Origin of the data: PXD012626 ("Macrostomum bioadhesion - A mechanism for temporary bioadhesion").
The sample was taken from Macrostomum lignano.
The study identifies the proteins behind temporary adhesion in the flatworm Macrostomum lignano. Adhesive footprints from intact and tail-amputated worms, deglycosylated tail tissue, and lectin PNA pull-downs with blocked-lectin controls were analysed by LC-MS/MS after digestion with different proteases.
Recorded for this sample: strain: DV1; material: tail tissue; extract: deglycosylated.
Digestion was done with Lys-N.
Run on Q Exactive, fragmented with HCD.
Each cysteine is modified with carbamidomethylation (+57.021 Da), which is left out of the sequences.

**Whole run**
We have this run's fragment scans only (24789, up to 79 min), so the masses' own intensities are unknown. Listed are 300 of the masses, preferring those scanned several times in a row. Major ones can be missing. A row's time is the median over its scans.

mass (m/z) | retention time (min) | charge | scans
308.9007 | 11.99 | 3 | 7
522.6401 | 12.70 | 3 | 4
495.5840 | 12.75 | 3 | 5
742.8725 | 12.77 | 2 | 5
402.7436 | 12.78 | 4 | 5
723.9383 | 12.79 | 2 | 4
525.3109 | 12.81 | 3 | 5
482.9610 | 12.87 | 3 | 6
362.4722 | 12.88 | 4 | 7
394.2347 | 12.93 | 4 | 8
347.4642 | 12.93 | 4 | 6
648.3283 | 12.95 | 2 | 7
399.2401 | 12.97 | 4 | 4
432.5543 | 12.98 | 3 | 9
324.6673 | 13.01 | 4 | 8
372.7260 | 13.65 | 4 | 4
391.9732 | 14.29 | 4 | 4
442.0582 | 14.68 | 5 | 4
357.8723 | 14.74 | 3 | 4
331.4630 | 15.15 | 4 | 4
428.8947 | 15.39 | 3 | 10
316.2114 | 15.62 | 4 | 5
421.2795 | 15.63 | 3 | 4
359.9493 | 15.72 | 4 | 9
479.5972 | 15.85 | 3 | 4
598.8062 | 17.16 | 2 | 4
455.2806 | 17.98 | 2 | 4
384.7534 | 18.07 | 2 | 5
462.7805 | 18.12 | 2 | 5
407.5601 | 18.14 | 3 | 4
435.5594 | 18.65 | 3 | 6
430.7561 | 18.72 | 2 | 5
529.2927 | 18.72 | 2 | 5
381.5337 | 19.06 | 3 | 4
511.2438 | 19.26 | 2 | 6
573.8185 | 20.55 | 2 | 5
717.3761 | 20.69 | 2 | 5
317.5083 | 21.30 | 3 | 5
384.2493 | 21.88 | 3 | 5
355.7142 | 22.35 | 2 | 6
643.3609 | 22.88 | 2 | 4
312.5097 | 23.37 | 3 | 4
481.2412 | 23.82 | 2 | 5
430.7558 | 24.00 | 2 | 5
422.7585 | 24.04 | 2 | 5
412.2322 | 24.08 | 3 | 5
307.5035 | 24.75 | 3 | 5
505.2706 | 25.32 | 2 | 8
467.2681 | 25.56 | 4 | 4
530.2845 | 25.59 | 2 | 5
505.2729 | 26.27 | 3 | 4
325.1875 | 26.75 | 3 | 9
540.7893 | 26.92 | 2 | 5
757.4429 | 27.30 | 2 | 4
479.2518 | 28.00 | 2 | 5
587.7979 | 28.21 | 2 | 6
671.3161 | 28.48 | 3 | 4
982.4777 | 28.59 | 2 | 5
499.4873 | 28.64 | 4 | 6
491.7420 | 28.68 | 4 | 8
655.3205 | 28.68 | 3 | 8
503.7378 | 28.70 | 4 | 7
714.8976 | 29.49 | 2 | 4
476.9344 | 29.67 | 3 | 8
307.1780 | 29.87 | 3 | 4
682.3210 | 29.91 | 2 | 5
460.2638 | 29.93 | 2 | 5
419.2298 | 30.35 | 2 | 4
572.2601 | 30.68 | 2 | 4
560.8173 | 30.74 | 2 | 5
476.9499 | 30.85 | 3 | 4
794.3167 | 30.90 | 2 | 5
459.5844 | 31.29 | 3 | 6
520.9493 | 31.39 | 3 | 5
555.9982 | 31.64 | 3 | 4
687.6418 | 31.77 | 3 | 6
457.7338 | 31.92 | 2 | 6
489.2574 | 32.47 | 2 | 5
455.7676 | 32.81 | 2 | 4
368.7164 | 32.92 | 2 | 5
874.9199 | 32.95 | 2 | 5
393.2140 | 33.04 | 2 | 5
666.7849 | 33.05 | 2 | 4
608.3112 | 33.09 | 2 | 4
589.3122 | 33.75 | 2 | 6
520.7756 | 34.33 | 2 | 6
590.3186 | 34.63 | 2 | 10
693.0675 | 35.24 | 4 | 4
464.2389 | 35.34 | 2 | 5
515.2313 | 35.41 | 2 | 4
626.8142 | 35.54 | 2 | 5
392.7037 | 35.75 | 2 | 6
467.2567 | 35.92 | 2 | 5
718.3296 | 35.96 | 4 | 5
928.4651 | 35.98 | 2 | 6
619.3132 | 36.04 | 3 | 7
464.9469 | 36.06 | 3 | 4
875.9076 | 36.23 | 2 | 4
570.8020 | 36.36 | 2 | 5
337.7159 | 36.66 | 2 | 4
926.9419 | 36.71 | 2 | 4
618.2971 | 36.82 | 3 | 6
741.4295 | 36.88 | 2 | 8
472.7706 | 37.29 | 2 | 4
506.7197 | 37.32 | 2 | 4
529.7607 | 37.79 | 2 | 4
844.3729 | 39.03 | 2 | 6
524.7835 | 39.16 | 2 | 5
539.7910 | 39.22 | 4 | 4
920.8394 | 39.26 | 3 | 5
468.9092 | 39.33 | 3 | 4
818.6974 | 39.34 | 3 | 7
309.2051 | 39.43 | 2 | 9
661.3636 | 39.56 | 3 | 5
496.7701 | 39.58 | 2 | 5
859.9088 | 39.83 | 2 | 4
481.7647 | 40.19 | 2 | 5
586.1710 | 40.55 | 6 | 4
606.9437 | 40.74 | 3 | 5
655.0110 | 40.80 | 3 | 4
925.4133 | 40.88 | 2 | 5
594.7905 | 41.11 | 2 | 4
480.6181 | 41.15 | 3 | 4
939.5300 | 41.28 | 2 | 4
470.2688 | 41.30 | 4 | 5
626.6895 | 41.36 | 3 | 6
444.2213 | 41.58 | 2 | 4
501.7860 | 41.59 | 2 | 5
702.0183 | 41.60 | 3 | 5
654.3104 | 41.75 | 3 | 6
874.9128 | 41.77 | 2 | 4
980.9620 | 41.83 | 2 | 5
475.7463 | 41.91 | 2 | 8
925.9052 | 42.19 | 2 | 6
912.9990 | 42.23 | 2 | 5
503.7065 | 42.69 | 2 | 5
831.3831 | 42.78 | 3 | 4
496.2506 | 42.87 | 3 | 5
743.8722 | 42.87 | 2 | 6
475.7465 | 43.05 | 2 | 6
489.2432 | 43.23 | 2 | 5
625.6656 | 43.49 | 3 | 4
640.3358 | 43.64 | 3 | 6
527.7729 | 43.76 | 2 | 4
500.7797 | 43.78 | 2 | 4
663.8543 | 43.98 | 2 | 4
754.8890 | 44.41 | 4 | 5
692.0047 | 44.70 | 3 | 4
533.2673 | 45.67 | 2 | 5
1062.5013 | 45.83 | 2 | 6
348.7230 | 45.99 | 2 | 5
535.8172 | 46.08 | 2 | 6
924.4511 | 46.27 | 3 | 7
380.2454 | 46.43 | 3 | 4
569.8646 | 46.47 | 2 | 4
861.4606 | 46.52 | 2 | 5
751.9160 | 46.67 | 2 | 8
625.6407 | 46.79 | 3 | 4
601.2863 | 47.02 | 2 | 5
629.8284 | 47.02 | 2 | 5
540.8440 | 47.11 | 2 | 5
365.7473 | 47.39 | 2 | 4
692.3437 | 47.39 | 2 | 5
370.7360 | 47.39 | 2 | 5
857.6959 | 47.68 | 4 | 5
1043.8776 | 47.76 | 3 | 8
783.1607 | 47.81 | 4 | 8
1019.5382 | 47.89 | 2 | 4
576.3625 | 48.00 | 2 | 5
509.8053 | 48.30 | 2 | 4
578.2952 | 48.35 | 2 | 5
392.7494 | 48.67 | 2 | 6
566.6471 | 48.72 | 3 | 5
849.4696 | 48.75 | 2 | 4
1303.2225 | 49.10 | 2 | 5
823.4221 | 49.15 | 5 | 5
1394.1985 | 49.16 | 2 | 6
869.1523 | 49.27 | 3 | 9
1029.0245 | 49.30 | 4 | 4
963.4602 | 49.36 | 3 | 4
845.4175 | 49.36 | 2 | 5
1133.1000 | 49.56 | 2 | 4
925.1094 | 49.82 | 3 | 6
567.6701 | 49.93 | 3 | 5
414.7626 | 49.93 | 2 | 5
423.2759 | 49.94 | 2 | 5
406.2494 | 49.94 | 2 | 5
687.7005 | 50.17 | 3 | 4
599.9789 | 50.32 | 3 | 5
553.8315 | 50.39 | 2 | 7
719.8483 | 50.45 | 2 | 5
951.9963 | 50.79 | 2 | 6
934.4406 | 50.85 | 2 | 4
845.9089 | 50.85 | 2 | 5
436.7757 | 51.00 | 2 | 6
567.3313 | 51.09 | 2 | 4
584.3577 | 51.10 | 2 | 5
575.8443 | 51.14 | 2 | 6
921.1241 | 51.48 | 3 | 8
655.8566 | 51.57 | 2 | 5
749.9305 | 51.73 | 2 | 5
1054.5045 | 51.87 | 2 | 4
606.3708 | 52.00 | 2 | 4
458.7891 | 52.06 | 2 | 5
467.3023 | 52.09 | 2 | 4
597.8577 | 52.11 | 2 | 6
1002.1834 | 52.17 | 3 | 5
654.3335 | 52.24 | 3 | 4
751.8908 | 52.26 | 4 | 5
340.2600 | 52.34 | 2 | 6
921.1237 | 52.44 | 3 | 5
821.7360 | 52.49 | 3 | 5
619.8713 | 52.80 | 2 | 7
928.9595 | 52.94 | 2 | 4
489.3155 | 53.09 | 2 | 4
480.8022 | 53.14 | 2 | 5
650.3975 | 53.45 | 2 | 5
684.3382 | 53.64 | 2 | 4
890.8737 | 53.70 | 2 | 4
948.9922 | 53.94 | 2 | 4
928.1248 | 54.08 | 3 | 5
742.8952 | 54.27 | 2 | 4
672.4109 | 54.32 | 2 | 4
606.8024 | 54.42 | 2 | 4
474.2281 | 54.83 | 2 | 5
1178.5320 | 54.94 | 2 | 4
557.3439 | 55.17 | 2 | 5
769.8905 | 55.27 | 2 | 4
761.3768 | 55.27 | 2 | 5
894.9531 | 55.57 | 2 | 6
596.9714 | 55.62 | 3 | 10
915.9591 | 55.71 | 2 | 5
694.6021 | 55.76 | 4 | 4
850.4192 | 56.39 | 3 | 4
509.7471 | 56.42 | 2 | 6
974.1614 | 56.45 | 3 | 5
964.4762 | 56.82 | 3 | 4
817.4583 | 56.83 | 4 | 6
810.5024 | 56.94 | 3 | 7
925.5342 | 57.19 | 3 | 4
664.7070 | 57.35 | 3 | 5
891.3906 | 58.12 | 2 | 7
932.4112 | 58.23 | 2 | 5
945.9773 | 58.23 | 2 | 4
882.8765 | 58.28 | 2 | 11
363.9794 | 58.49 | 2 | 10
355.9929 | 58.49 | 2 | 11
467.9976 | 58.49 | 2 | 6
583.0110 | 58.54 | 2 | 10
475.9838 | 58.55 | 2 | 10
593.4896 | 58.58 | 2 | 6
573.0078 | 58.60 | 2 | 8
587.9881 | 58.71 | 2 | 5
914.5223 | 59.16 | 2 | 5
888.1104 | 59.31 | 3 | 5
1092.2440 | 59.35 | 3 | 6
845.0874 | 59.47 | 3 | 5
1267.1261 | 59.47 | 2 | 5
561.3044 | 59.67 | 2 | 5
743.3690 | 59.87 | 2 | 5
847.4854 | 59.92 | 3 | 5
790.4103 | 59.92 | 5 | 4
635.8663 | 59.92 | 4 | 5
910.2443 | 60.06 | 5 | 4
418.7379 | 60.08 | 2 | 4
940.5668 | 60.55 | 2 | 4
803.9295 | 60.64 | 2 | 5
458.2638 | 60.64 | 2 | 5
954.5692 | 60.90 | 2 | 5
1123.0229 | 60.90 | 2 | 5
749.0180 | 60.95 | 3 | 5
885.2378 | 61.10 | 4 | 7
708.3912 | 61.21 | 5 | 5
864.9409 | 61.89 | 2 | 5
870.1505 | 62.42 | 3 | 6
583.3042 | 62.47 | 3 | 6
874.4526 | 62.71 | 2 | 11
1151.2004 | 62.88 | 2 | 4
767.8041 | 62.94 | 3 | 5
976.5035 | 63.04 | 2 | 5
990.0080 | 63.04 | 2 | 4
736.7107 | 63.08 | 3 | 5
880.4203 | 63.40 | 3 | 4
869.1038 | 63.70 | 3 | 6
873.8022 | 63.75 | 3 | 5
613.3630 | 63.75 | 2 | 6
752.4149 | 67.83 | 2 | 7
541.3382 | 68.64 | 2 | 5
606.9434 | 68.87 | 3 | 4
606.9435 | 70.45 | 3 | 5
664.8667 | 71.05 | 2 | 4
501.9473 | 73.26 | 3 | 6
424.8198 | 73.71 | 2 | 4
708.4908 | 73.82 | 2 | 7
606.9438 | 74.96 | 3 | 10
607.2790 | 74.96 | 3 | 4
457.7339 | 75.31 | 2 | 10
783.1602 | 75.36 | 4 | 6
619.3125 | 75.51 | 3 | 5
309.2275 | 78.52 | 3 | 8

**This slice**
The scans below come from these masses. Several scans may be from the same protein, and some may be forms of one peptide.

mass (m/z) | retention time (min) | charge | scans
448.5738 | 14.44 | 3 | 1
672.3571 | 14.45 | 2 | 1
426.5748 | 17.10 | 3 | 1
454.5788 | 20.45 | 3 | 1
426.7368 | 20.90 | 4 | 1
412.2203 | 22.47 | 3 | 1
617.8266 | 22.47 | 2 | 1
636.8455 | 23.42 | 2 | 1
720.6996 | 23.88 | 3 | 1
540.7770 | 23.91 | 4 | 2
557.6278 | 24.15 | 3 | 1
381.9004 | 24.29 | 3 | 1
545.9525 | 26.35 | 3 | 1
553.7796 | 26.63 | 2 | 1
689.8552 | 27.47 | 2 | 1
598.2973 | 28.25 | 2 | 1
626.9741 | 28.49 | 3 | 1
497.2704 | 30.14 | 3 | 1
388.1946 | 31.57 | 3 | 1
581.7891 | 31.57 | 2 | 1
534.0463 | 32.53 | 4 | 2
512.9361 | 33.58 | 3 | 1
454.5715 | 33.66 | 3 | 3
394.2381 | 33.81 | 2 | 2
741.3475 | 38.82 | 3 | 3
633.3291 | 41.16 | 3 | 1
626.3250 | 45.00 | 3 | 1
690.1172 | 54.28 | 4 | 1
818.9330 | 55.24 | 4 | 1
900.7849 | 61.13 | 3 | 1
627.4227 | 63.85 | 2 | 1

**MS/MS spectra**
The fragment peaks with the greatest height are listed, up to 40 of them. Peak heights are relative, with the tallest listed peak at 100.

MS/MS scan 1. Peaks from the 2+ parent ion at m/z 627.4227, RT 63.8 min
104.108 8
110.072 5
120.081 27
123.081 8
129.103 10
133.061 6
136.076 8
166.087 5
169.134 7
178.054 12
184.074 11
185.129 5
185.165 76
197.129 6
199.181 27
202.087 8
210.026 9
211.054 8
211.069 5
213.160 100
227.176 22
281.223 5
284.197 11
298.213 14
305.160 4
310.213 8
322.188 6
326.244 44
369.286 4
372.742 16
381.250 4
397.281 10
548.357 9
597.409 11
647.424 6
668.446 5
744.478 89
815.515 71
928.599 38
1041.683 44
Suggested sequence: LVLIAPVLIRF
Est. probability: 99%
Fragment matches:
120.08: immonium F
166.09: y1
169.13: PV-CO internal
185.13: IA internal
185.17: a2
197.13: PV internal
199.18: LI-CO internal
213.16: b2
227.18: LI internal
298.21: LIA internal
305.16: y2-NH3
310.21: PVL internal
322.19: y2
326.24: b3
372.74: y6(2+)
381.25: IAPV internal
397.28: VLIA internal
548.36: y4
647.42: y5
744.48: y6
815.52: y7
928.60: y8
1041.68: y9

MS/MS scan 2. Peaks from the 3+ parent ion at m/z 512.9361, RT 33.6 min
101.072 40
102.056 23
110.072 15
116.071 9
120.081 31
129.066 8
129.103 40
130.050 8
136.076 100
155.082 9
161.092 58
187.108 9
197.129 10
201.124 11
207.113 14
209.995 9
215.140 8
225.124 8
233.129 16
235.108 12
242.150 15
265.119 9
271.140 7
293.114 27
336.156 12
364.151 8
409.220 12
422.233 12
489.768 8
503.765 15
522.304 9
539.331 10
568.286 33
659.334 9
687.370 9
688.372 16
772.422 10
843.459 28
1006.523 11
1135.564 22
Suggested sequence: KKAESDLAYELQAA
Est. probability: 99%
Fragment matches:
101.07: immonium Q
102.06: immonium E
129.10: b2(2+)
136.08: immonium Y
161.09: y2
207.11: AY-CO internal
235.11: AY internal
242.15: LQ internal
265.12: YE-CO internal
271.14: y3-H2O
293.11: YE internal
364.15: AYE internal
422.23: b8(2+)
503.77: b9(2+)
568.29: b10(2+)
659.33: b6
772.42: b7
843.46: b8
1006.52: b9
1135.56: b10

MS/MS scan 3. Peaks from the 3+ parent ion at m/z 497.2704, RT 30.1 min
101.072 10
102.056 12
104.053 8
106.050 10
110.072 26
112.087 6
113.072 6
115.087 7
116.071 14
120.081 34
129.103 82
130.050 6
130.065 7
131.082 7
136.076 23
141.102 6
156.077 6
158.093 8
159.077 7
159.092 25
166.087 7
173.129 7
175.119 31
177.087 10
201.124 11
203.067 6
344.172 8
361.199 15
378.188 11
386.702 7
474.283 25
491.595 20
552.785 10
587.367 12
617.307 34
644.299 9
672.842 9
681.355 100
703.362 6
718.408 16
Suggested sequence: KKERDDMLLWR
Est. probability: 99%
Fragment matches:
102.06: immonium E
104.05: immonium M
112.09: immonium R-NH3
129.10: b2(2+)
158.09: y1-NH3
159.09: immonium W
175.12: y1
344.17: y2-NH3
361.20: y2
378.19: b6-NH3(2+)
386.70: b6(2+)
474.28: y3
491.60: prec-NH3(3+)
552.79: y8(2+)
587.37: y4
617.31: y9(2+)
672.84: y10-NH3(2+)
681.36: y10(2+)
718.41: y5

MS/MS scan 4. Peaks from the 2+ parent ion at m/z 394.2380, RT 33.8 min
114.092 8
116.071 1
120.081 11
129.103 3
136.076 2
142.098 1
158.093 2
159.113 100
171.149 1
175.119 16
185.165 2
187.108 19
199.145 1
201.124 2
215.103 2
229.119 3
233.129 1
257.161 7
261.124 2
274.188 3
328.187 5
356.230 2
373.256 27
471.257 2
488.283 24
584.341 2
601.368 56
Suggested sequence: unassigned

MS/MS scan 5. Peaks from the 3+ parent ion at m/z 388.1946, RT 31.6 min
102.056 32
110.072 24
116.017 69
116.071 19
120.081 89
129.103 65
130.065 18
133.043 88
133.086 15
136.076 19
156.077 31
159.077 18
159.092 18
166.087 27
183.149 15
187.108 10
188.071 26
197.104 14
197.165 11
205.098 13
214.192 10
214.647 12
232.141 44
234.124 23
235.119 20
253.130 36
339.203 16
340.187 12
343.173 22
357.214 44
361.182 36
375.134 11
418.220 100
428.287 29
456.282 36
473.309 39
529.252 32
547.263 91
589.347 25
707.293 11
Suggested sequence: KLDVCEGRW
Est. probability: 99%
Fragment matches:
102.06: immonium E
133.04: immonium C(cam)
159.09: immonium W
205.10: y1
214.19: a2
339.20: b3-H2O
340.19: b3-NH3
343.17: EGR internal
357.21: b3
375.13: DVC internal
418.22: y3
428.29: a4
456.28: b4
529.25: y4-H2O
547.26: y4
707.29: y5

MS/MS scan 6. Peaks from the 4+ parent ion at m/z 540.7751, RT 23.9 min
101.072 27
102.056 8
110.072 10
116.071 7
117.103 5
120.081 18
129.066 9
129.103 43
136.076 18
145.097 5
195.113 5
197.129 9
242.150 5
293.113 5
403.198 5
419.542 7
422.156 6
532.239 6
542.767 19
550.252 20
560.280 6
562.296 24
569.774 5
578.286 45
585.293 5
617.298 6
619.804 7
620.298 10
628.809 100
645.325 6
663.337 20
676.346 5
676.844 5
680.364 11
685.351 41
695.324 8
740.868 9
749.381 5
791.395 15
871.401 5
Suggested sequence: KYEELQITAGRHGDSVRNS
Est. probability: 90%
Fragment matches:
101.07: immonium Q
102.06: immonium E
110.07: immonium H
129.07: AG internal
136.08: immonium Y
242.15: LQ internal
293.11: YE internal
403.20: b3-H2O
419.54: y12(3+)
422.16: YEE internal
532.24: b4-H2O
542.77: y10(2+)
550.25: b4
562.30: y5
569.77: y11-NH3(2+)
578.29: y11(2+)
619.80: y12-H2O(2+)
620.30: y12-NH3(2+)
628.81: y12(2+)
645.33: b5-H2O
663.34: b5
676.35: y13-H2O(2+)
676.84: y13-NH3(2+)
685.35: y13(2+)
740.87: y14-NH3(2+)
749.38: y14(2+)
791.40: b6
871.40: y8

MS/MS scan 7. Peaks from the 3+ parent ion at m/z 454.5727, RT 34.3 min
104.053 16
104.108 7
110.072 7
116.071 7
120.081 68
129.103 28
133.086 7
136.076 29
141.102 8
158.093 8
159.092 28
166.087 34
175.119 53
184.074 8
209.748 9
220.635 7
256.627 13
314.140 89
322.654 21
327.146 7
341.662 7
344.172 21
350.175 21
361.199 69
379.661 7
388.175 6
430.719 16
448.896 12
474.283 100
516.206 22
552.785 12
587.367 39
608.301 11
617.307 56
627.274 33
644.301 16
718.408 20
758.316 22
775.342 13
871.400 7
Against scan 3, the neutral mass is about 128.09 Da lighter. Shared peaks include scan 3's y1, y2, y3, y4, y5, y8(2+) and y9(2+). Shifted by that mass, divided by the ion's charge: scan 3's b6(2+) to 322.65 (b5(2+) here).
Suggested sequence: KERDDMLLWR
Est. probability: 99%
Fragment matches:
104.05: immonium M
158.09: y1-NH3
159.09: immonium W
175.12: y1
256.63: b4-NH3(2+)
314.14: b5-NH3(2+)
322.65: b5(2+)
344.17: y2-NH3
361.20: y2
379.66: b6-NH3(2+)
388.18: b6(2+)
448.90: prec-NH3(3+)
474.28: y3
516.21: ERDD internal
552.79: y8(2+)
587.37: y4
608.30: y9-H2O(2+)
617.31: y9(2+)
627.27: b5-NH3
644.30: b5
718.41: y5
758.32: b6-NH3
775.34: b6
871.40: b7-NH3

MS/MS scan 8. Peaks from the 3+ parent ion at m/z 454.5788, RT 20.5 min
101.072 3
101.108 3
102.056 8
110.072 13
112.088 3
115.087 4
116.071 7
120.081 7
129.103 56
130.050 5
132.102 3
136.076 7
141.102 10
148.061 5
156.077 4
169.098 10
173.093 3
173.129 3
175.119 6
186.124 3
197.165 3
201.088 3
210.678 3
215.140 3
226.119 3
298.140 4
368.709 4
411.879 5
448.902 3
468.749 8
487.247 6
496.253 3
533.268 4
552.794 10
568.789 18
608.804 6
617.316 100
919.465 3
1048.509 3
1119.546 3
Suggested sequence: KPAEAERYRLE
Est. probability: 99%
Fragment matches:
101.11: a1
102.06: immonium E
112.09: immonium R-NH3
130.05: y1-H2O
136.08: immonium Y
141.10: PA-CO internal
148.06: y1
169.10: PA internal
173.09: AE-CO internal
201.09: AE internal
298.14: PAE internal
368.71: y5(2+)
411.88: y10(3+)
448.90: prec-NH3(3+)
468.75: y7(2+)
533.27: y8(2+)
568.79: y9(2+)
608.80: y10-NH3(2+)
617.32: y10(2+)
919.47: y7-NH3
1048.51: y8-NH3
1119.55: y9-NH3

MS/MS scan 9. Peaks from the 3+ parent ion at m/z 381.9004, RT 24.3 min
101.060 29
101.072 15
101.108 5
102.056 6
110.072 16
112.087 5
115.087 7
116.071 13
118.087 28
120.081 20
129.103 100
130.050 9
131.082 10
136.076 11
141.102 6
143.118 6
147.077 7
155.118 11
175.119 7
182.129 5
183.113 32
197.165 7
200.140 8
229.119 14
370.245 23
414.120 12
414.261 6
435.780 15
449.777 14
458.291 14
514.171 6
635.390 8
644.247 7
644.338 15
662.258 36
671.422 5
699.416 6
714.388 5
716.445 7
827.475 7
Suggested sequence: KALGLSRTAQV
Est. probability: 99%
Fragment matches:
101.07: immonium Q
101.11: a1
112.09: immonium R-NH3
118.09: y1
182.13: b2-H2O
183.11: b2-NH3
200.14: b2
229.12: y2-NH3
370.25: b4
414.26: b8(2+)
449.78: b9(2+)
644.34: y6-NH3

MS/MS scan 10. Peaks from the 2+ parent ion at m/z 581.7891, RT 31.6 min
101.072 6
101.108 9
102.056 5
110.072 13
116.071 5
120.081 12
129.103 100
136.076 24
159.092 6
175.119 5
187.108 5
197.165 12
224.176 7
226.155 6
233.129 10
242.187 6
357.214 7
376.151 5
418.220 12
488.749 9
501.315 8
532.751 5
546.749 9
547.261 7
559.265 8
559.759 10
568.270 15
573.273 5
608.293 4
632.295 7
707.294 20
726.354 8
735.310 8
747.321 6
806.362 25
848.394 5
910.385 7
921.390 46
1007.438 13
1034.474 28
The same neutral mass as scan 5, in a different charge state and at about the same time. The peaks in common include that scan's b3, y3, y4 and y5.
Suggested sequence: KLDVCEGRW
Est. probability: 99%
Fragment matches:
101.11: a1
102.06: immonium E
159.09: immonium W
224.18: b2-H2O
242.19: b2
357.21: b3
418.22: y3
547.26: y4
573.27: prec-NH3(2+)
707.29: y5
806.36: y6
921.39: y7
1034.47: y8

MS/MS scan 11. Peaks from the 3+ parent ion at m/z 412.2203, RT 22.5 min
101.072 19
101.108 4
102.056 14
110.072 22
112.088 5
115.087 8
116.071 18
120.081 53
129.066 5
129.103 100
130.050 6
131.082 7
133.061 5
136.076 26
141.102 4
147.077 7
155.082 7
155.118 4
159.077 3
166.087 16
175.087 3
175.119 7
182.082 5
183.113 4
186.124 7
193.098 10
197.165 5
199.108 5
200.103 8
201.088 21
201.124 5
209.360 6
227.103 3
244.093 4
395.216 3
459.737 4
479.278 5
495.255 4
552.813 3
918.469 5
Suggested sequence: KKAAFDQEVQA
Est. probability: 90%
Fragment matches:
101.07: immonium Q
101.11: a1
102.06: immonium E
120.08: immonium F
129.10: b2(2+)
200.10: y2-H2O
201.09: y2-NH3
244.09: DQ internal
395.22: b7(2+)
459.74: b8(2+)
918.47: b8

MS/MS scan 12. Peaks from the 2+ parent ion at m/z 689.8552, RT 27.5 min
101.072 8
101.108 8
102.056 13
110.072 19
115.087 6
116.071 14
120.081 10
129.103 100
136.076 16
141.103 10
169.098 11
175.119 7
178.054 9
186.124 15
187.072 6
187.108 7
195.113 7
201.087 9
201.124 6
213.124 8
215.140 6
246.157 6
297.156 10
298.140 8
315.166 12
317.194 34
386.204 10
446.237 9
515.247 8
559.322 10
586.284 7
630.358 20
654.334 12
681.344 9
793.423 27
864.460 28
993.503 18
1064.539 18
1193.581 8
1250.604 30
Suggested sequence: KGEAEAYAIEARA
Est. probability: 99%
Fragment matches:
101.11: a1
102.06: immonium E
136.08: immonium Y
169.10: b2-NH3
186.12: b2
187.07: GE internal
201.09: EA internal
246.16: y2
297.16: b3-H2O
298.14: b3-NH3
315.17: b3
317.19: y3
386.20: b4
446.24: y4
515.25: b5
559.32: y5
586.28: b6
630.36: y6
681.34: prec-NH3(2+)
793.42: y7
864.46: y8
993.50: y9
1064.54: y10
1193.58: y11
1250.60: y12

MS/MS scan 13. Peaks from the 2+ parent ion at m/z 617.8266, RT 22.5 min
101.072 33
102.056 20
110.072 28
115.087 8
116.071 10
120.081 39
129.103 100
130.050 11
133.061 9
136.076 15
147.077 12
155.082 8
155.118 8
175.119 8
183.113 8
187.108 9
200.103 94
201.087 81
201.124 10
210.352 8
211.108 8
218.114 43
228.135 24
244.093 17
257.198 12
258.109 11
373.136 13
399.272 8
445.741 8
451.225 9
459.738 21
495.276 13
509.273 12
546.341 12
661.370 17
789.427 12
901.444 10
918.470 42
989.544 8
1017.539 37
Suggested sequence: KKAAFDQEVQA
Est. probability: 99%
Fragment matches:
101.07: immonium Q
102.06: immonium E
120.08: immonium F
200.10: y2-H2O
201.09: y2-NH3
218.11: y2
228.14: VQ internal
244.09: DQ internal
257.20: b2
258.11: QE internal
373.14: DQE internal
399.27: b4
451.23: b8-NH3(2+)
459.74: b8(2+)
509.27: b9(2+)
546.34: b5
661.37: b6
789.43: b7
901.44: b8-NH3
918.47: b8
989.54: a9
1017.54: b9

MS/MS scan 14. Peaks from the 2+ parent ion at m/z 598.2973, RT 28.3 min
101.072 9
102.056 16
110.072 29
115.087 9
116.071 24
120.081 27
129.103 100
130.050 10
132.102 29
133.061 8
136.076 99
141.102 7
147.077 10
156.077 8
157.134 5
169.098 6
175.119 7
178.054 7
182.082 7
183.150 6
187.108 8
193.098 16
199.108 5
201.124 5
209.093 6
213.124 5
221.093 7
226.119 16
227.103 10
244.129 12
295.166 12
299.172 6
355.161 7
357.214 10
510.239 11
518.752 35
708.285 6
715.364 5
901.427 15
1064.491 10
Suggested sequence: KDIKDDEGYL
Est. probability: 99%
Fragment matches:
102.06: immonium E
132.10: y1
136.08: immonium Y
226.12: b2-H2O
227.10: b2-NH3
244.13: b2
295.17: y2
357.21: b3
715.36: b6
901.43: b8
1064.49: b9

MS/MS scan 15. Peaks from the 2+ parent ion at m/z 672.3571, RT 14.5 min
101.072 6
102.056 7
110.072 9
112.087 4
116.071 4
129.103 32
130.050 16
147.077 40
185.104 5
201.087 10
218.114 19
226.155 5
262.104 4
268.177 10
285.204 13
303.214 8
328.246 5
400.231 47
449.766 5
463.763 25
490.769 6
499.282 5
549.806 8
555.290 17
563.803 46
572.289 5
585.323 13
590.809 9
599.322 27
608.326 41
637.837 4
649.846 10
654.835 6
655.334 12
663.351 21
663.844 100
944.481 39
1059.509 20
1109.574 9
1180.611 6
Suggested sequence: KRDARIGEAEAQ
Est. probability: 99%
Fragment matches:
101.07: immonium Q
102.06: immonium E
112.09: immonium R-NH3
130.05: y1-NH3
147.08: y1
201.09: y2-NH3
218.11: y2
268.18: b2-NH3
285.20: b2
400.23: b3
463.76: b8(2+)
490.77: b9-NH3(2+)
499.28: b9(2+)
555.29: b10-NH3(2+)
563.80: b10(2+)
590.81: b11-NH3(2+)
599.32: b11(2+)
663.35: prec-H2O(2+)
663.84: prec-NH3(2+)
944.48: y9
1059.51: y10
1109.57: b10-NH3
1180.61: b11-NH3

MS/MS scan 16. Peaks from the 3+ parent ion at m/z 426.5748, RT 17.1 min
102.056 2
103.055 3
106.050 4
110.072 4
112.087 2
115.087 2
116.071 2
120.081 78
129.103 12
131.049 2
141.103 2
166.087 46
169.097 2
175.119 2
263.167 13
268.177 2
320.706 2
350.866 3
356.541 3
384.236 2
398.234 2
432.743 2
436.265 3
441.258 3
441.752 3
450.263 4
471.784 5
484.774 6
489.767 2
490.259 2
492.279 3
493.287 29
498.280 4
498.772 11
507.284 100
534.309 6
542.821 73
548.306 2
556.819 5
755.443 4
Suggested sequence: KWLDKERGVF
Est. probability: 35%
Not ruled out: something unlisted (confidence 65%)
Fragment matches:
102.06: immonium E
112.09: immonium R-NH3
120.08: immonium F
166.09: y1
498.28: b8-H2O(2+)
498.77: b8-NH3(2+)
507.28: b8(2+)
548.31: b9-NH3(2+)
556.82: b9(2+)

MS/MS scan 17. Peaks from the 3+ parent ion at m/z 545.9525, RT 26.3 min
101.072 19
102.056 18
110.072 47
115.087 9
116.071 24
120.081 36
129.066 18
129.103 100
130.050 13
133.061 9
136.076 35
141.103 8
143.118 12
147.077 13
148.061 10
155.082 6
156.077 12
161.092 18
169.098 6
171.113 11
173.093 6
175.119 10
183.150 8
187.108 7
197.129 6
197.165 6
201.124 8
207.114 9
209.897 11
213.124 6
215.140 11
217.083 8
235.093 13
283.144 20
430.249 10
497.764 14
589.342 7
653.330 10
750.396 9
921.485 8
Suggested sequence: KITM[+15.9949]VSNGGKGSELGAA
Est. probability: 60%
Not ruled out: something unlisted (confidence 40%)
Fragment matches:
102.06: immonium E
161.09: y2
589.34: b5
653.33: b13(2+)

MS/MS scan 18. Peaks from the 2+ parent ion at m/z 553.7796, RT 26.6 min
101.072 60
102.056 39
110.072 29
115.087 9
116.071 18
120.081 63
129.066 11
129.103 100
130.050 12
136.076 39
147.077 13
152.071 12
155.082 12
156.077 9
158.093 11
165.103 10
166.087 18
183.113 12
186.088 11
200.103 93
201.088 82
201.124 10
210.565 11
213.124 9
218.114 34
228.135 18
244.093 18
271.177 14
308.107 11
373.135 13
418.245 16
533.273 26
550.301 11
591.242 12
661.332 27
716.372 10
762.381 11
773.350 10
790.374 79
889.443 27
Relative to scan 13, the neutral mass is about 128.09 Da lighter. Recurring here: scan 13's y2. Moved by the same mass: that scan's b4 to 271.18 (b3 here), b5 to 418.25 (b4 here), b6 to 533.27 (b5 here), b7 to 661.33 (b6 here), b8 to 790.37 (b7 here).
Suggested sequence: KAAFDQEVQA
Est. probability: 99%
Fragment matches:
101.07: immonium Q
102.06: immonium E
120.08: immonium F
183.11: b2-NH3
200.10: y2-H2O
201.09: y2-NH3
218.11: y2
271.18: b3
373.14: DQE internal
418.25: b4
533.27: b5
661.33: b6
762.38: a7
773.35: b7-NH3
790.37: b7
889.44: b8

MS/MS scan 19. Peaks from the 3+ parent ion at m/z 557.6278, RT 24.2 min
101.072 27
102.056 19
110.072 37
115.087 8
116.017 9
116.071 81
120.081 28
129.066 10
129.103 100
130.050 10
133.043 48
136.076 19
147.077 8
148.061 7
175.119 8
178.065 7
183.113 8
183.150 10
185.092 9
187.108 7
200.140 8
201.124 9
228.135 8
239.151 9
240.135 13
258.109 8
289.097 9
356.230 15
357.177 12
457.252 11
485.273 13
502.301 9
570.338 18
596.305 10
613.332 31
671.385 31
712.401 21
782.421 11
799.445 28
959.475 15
Suggested sequence: KQVEQVCQTIRANP
Est. probability: 99%
Fragment matches:
101.07: immonium Q
102.06: immonium E
116.07: y1
133.04: immonium C(cam)
200.14: QV-CO internal
228.14: QV internal
239.15: b2-H2O
240.14: b2-NH3
258.11: EQ internal
289.10: CQ internal
356.23: b3
357.18: QVE internal
457.25: y4
485.27: b4
570.34: y5
596.31: b5-NH3
613.33: b5
671.39: y6
712.40: b6
782.42: y7-NH3
799.45: y7
959.48: y8

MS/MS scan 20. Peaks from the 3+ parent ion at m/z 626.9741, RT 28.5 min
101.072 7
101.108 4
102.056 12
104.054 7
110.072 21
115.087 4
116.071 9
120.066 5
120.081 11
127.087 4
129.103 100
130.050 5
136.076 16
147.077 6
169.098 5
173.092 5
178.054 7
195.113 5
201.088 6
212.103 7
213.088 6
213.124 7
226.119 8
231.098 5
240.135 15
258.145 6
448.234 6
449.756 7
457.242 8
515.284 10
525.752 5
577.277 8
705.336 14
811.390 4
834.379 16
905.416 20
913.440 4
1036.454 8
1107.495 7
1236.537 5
Suggested sequence: KESGIKEAMAEQERMAA
Est. probability: 99%
Fragment matches:
101.07: immonium Q
101.11: a1
102.06: immonium E
104.05: immonium M
173.09: b3(2+)
240.14: b2-H2O
258.15: b2
448.23: y4
515.28: b5
577.28: y5
705.34: y6
811.39: y15(2+)
834.38: y7
905.42: y8
1036.45: y9
1107.50: y10
1236.54: y11

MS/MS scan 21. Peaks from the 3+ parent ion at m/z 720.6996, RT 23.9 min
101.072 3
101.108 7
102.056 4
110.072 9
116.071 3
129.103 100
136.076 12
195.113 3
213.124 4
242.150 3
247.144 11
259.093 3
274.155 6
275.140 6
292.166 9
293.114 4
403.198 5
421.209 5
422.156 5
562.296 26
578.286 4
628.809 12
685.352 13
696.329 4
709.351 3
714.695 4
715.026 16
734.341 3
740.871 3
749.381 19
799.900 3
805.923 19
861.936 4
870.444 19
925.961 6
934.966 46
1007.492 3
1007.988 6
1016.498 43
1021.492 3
Same neutral mass as scan 6, in a different charge state and at about the same time. Recurring here: that scan's y5, y11(2+), y12(2+), y13(2+) and y14(2+).
Suggested sequence: KYEELQITAGRHGDSVRNS
Est. probability: 99%
Fragment matches:
101.07: immonium Q
101.11: a1
102.06: immonium E
110.07: immonium H
136.08: immonium Y
242.15: LQ internal
259.09: EE internal
274.16: b2-H2O
275.14: b2-NH3
292.17: b2
293.11: YE internal
403.20: b3-H2O
421.21: b3
422.16: YEE internal
562.30: y5
578.29: y11(2+)
628.81: y12(2+)
685.35: y13(2+)
714.70: prec-H2O(3+)
715.03: prec-NH3(3+)
734.34: y7
740.87: y14-NH3(2+)
749.38: y14(2+)
799.90: b14(2+)
805.92: y15(2+)
861.94: y16-NH3(2+)
870.44: y16(2+)
925.96: y17-H2O(2+)
934.97: y17(2+)
1007.49: y18-H2O(2+)
1007.99: y18-NH3(2+)
1016.50: y18(2+)

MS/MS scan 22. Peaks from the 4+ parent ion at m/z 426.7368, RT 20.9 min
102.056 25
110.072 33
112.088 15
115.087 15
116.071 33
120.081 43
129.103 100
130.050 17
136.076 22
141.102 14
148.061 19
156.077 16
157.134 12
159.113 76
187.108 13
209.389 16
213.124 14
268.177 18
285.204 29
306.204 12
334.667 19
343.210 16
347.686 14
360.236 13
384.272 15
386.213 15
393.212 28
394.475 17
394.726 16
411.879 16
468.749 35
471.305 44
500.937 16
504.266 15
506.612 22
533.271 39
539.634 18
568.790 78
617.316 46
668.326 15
Against scan 8, this peptide measures about 342.20 Da heavier. Shared peaks include that scan's y1, y7(2+), y8(2+), y9(2+), y10(2+) and y10(3+).
Suggested sequence: SVRKPAEAERYRLE
Est. probability: 99%
Fragment matches:
102.06: immonium E
112.09: immonium R-NH3
130.05: y1-H2O
136.08: immonium Y
148.06: y1
159.11: a2
187.11: b2
285.20: RK internal
343.21: b3
384.27: VRK internal
411.88: y10(3+)
468.75: y7(2+)
471.31: b4
506.61: y12(3+)
533.27: y8(2+)
539.63: y13(3+)
568.79: y9(2+)
617.32: y10(2+)

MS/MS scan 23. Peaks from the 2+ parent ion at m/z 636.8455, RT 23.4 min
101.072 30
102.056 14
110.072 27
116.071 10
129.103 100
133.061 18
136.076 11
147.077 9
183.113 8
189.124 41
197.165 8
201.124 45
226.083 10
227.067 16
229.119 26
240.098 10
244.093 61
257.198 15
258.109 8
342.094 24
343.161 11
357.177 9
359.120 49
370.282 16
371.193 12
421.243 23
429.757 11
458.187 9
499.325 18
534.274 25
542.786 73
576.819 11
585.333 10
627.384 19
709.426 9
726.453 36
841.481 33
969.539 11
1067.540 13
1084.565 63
Suggested sequence: KKLEQVDQDLG
Est. probability: 99%
Fragment matches:
101.07: immonium Q
102.06: immonium E
189.12: y2
201.12: DL-CO internal
229.12: DL internal
240.10: EQ-H2O internal
244.09: DQ internal
257.20: b2
258.11: EQ internal
343.16: QVD internal
357.18: EQV internal
359.12: DQD internal
370.28: b3
371.19: LEQ internal
421.24: b7(2+)
458.19: VDQD internal
499.33: b4
534.27: b9-NH3(2+)
542.79: b9(2+)
627.38: b5
709.43: b6-NH3
726.45: b6
841.48: b7
969.54: b8
1067.54: b9-NH3
1084.57: b9

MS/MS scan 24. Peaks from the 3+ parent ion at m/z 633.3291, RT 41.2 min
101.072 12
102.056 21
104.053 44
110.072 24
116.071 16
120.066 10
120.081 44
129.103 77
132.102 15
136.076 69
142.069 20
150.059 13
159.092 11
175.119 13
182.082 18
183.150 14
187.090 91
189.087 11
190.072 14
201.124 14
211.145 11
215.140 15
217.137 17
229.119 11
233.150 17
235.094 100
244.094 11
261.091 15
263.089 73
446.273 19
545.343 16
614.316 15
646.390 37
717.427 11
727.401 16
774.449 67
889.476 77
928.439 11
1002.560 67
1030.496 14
Suggested sequence: KQEDILLQDYSRSLST selected as M+2
Est. probability: 70%
Not ruled out: KQEDILLQ[+0.9840]DYSRSLST selected as M+1 (confidence 5%); something unlisted (confidence 25%)
The 1 Da shift has two readings: isotope or deamidation.
Fragment matches (top candidate):
101.07: immonium Q
102.06: y1-H2O
120.07: y1
136.08: immonium Y
189.09: y2-H2O
614.32: b5
727.40: b6
928.44: y8

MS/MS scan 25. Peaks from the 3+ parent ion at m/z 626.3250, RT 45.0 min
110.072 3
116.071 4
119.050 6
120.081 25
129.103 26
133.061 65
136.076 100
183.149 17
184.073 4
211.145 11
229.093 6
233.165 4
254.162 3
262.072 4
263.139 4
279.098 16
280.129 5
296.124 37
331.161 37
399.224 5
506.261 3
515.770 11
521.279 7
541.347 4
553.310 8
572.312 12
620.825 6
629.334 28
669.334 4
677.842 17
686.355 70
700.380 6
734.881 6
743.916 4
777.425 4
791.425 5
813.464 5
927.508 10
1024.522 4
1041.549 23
Suggested sequence: KSDPRLGEFLNNPLYN
Est. probability: 99%
Fragment matches:
120.08: immonium F
133.06: y1
136.08: immonium Y
183.15: PL-CO internal
211.15: PL internal
229.09: NN internal
254.16: PR internal
279.10: y2-NH3
296.12: y2
331.16: b3
506.26: y4
515.77: b9(2+)
553.31: PRLGE internal
572.31: b10(2+)
620.83: b11-NH3(2+)
629.33: b11(2+)
677.84: b12-NH3(2+)
686.36: b12(2+)
700.38: PRLGEF internal
734.88: b13(2+)
791.43: b14(2+)

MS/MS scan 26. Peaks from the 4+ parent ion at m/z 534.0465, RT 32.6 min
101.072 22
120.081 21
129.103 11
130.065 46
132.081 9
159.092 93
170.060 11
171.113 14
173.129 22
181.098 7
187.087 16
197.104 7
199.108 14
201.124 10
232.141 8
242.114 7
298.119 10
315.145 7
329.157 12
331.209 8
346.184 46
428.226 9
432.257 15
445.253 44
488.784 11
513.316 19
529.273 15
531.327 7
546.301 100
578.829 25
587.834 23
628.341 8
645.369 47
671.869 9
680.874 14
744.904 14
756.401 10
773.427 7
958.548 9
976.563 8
Suggested sequence: no confident match

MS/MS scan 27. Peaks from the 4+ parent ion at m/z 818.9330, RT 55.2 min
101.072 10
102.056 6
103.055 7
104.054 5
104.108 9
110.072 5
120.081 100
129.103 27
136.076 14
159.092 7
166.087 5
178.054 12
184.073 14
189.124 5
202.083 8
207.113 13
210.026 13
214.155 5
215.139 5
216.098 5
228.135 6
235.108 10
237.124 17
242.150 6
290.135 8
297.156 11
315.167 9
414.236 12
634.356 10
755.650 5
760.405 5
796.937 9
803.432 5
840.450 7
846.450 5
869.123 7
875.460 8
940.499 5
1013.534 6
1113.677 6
Suggested sequence: KGEVPTEVVTARPLDSKETQELQSVLNSFA
Est. probability: 60%
Not ruled out: something unlisted (confidence 40%)
Fragment matches:
101.07: immonium Q
102.06: immonium E
120.08: immonium F
184.07: NS-H2O internal
202.08: NS internal
207.11: SF-CO internal
214.16: LQ-CO internal
216.10: QS internal
228.14: LN internal
235.11: SF internal
237.12: y2
242.15: LQ internal
297.16: b3-H2O
315.17: b3
414.24: b4
634.36: b12(2+)
796.94: b15(2+)
803.43: b22(3+)
840.45: b8

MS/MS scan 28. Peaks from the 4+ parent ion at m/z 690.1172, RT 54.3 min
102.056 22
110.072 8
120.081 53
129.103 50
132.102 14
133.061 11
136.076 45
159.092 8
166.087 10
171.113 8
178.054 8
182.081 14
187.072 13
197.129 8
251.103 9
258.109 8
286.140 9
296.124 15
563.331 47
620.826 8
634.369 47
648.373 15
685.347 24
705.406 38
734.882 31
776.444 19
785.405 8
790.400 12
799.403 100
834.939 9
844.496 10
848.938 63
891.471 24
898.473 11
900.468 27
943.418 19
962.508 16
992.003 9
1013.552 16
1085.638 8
Suggested sequence: KWTVNGRPVSDEVEVVADAAAGRFAL
Est. probability: 90%
Fragment matches:
102.06: immonium E
120.08: immonium F
132.10: y1
159.09: immonium W
171.11: VA internal
187.07: AD internal
197.13: PV internal
258.11: ADA internal
286.14: VAD internal
563.33: y5
620.83: b11(2+)
634.37: y6
685.35: b12(2+)
705.41: y7
734.88: b13(2+)
776.44: y8
790.40: b14-H2O(2+)
799.40: b14(2+)
848.94: b15(2+)
891.47: y9
898.47: b16(2+)
962.51: y10

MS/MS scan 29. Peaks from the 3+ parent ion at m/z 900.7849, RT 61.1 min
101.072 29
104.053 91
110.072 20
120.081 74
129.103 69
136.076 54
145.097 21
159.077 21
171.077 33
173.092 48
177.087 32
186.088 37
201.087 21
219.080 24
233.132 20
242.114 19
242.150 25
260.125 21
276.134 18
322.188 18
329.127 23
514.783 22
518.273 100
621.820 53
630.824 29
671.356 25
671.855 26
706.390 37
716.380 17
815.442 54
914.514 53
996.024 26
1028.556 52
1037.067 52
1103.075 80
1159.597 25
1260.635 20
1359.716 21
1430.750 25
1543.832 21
Suggested sequence: FRVDPSIVGGMTVAIGDKFVDMSTAS
Est. probability: 90%
Fragment matches:
104.05: immonium M
120.08: immonium F
145.10: TA-CO internal
159.08: y2-H2O
173.09: TA internal
177.09: y2
219.08: MS internal
242.15: AIG internal
260.13: y3-H2O
514.78: b10(2+)
518.27: b4
621.82: b12-H2O(2+)
630.82: b12(2+)
671.36: b13-H2O(2+)
671.86: b13-H2O(2+) isotope
815.44: b7
914.51: b8
996.02: b19(2+)
1028.56: b10
1103.08: b21(2+)
1159.60: b11
1260.64: b12
1359.72: b13
1430.75: b14
1543.83: b15

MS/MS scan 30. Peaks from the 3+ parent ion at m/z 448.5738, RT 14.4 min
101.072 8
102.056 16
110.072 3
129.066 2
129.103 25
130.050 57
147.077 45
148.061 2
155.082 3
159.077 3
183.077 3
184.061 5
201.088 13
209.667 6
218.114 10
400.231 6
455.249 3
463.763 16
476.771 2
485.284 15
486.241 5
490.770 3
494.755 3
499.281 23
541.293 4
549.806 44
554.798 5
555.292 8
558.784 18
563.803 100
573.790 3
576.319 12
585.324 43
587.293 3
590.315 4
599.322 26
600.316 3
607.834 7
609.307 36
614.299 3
Same neutral mass as scan 15, in a different charge state and at about the same time. The peaks in common include that scan's b3, b8(2+), b9(2+), b10(2+), b11(2+), y1 and y2.
Suggested sequence: KRDARIGEAEAQ
Est. probability: 90%
Fragment matches:
101.07: immonium Q
102.06: immonium E
129.07: y1-H2O
130.05: y1-NH3
147.08: y1
201.09: y2-NH3
218.11: y2
400.23: b3
455.25: b8-NH3(2+)
463.76: b8(2+)
490.77: b9-NH3(2+)
499.28: b9(2+)
554.80: b10-H2O(2+)
555.29: b10-NH3(2+)
563.80: b10(2+)
590.32: b11-H2O(2+)
599.32: b11(2+)

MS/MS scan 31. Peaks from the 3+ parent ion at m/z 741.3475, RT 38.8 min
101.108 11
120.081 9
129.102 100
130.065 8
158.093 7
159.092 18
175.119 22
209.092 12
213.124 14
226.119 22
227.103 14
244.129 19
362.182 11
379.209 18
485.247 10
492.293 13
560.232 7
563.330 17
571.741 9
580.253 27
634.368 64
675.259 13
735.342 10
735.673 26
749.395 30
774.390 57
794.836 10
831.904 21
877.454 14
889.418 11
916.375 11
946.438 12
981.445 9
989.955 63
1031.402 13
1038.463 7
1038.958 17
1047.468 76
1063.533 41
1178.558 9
Suggested sequence: no reliable match

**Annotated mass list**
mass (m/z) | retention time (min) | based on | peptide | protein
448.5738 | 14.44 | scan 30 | KRDARIGEAEAQ | PHB domain-containing protein (A0A1I8HKJ4)
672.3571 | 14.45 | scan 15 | KRDARIGEAEAQ | PHB domain-containing protein (A0A1I8HKJ4)
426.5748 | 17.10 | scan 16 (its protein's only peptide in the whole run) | KWLDKERGVF (only a guess) | ETS domain-containing protein (A0A1I8JLC7), if the peptide is right (rests on one peptide)
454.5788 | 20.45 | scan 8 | KPAEAERYRLE | PHB domain-containing protein (A0A1I8HKJ4)
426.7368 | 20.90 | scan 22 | SVRKPAEAERYRLE | PHB domain-containing protein (A0A1I8HKJ4)
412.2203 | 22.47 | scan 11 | KKAAFDQEVQA | PHB domain-containing protein (A0A1I8HKJ4)
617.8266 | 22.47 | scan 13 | KKAAFDQEVQA | PHB domain-containing protein (A0A1I8HKJ4)
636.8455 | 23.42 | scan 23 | KKLEQVDQDLG | Oligomycin sensitivity conferral protein (A0A1I8H9R3)
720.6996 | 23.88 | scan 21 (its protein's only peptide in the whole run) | KYEELQITAGRHGDSVRNS | KRT1 of Homo sapiens (or a close relative), a contaminant (rests on one peptide)
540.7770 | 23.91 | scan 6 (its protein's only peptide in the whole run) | KYEELQITAGRHGDSVRNS | KRT1 of Homo sapiens (or a close relative), a contaminant (rests on one peptide)
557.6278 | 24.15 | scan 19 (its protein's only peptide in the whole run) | KQVEQVCQTIRANP | Uncharacterized protein (A0A267F7C5) (rests on one peptide)
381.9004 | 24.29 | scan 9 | KALGLSRTAQV | PHB domain-containing protein (A0A1I8HKJ4)
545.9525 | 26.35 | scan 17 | KITM[+15.9949]VSNGGKGSELGAA (uncertain) | PHB domain-containing protein (A0A1I8HKJ4), if the peptide is right
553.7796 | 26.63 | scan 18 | KAAFDQEVQA | PHB domain-containing protein (A0A1I8HKJ4)
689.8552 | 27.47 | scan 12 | KGEAEAYAIEARA | PHB domain-containing protein (A0A1I8HKJ4)
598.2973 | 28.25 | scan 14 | KDIKDDEGYL | PHB domain-containing protein (A0A1I8HKJ4)
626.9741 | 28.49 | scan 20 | KESGIKEAMAEQERMAA | PHB domain-containing protein (A0A1I8HKJ4)
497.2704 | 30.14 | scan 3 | KKERDDMLLWR | Translocon-associated protein subunit gamma (A0A1I8HH84)
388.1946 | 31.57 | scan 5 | KLDVCEGRW | non-specific serine/threonine protein kinase (A0A267F857)
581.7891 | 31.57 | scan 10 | KLDVCEGRW | non-specific serine/threonine protein kinase (A0A267F857)
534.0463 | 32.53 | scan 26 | unlabelled | -
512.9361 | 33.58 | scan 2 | KKAESDLAYELQAA | PHB domain-containing protein (A0A1I8HKJ4)
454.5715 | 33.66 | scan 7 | KERDDMLLWR | Translocon-associated protein subunit gamma (A0A1I8HH84)
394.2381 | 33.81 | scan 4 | unlabelled | -
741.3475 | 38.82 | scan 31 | unlabelled | -
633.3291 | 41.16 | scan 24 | KQEDILLQDYSRSLST selected as M+2 (uncertain) | Translocon-associated protein subunit gamma (A0A1I8HH84), if the peptide is right
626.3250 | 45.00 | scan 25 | KSDPRLGEFLNNPLYN | Oligomycin sensitivity conferral protein (A0A1I8H9R3)
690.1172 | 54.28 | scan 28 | KWTVNGRPVSDEVEVVADAAAGRFAL | non-specific serine/threonine protein kinase (A0A267F857)
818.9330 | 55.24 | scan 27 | KGEVPTEVVTARPLDSKETQELQSVLNSFA (uncertain) | Oligomycin sensitivity conferral protein (A0A1I8H9R3), if the peptide is right
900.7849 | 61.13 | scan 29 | FRVDPSIVGGMTVAIGDKFVDMSTAS | Oligomycin sensitivity conferral protein (A0A1I8H9R3)
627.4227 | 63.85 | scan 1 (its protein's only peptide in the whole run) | LVLIAPVLIRF | CUB domain-containing protein (A0A267GF93) (rests on one peptide)

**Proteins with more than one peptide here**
- Scans 2, 8, 9, 11, 12, 13, 14, 15, 18, 20, 22 and 30: 10 peptides of PHB domain-containing protein (A0A1I8HKJ4). These scans cover residues 155-204, 222-246, 285-298 and 322-334 of its 437 residues. Scan 17 may belong here too.
- Scans 3 and 7: 2 peptides of Translocon-associated protein subunit gamma (A0A1I8HH84). These scans cover residues 109-119 of its 184 residues. Scan 24 may belong here too.
- Scans 5, 10 and 28: 2 peptides of non-specific serine/threonine protein kinase (BOX15_Mlig034205g2, A0A267F857). These scans cover residues 3402-3410 and 3545-3570 of its 3728 residues.
- Scans 23, 25 and 29: 3 peptides of Oligomycin sensitivity conferral protein (A0A1I8H9R3). These scans cover residues 1286-1296, 1303-1318 and 1409-1434 of its 2684 residues. Scan 27 may belong here too.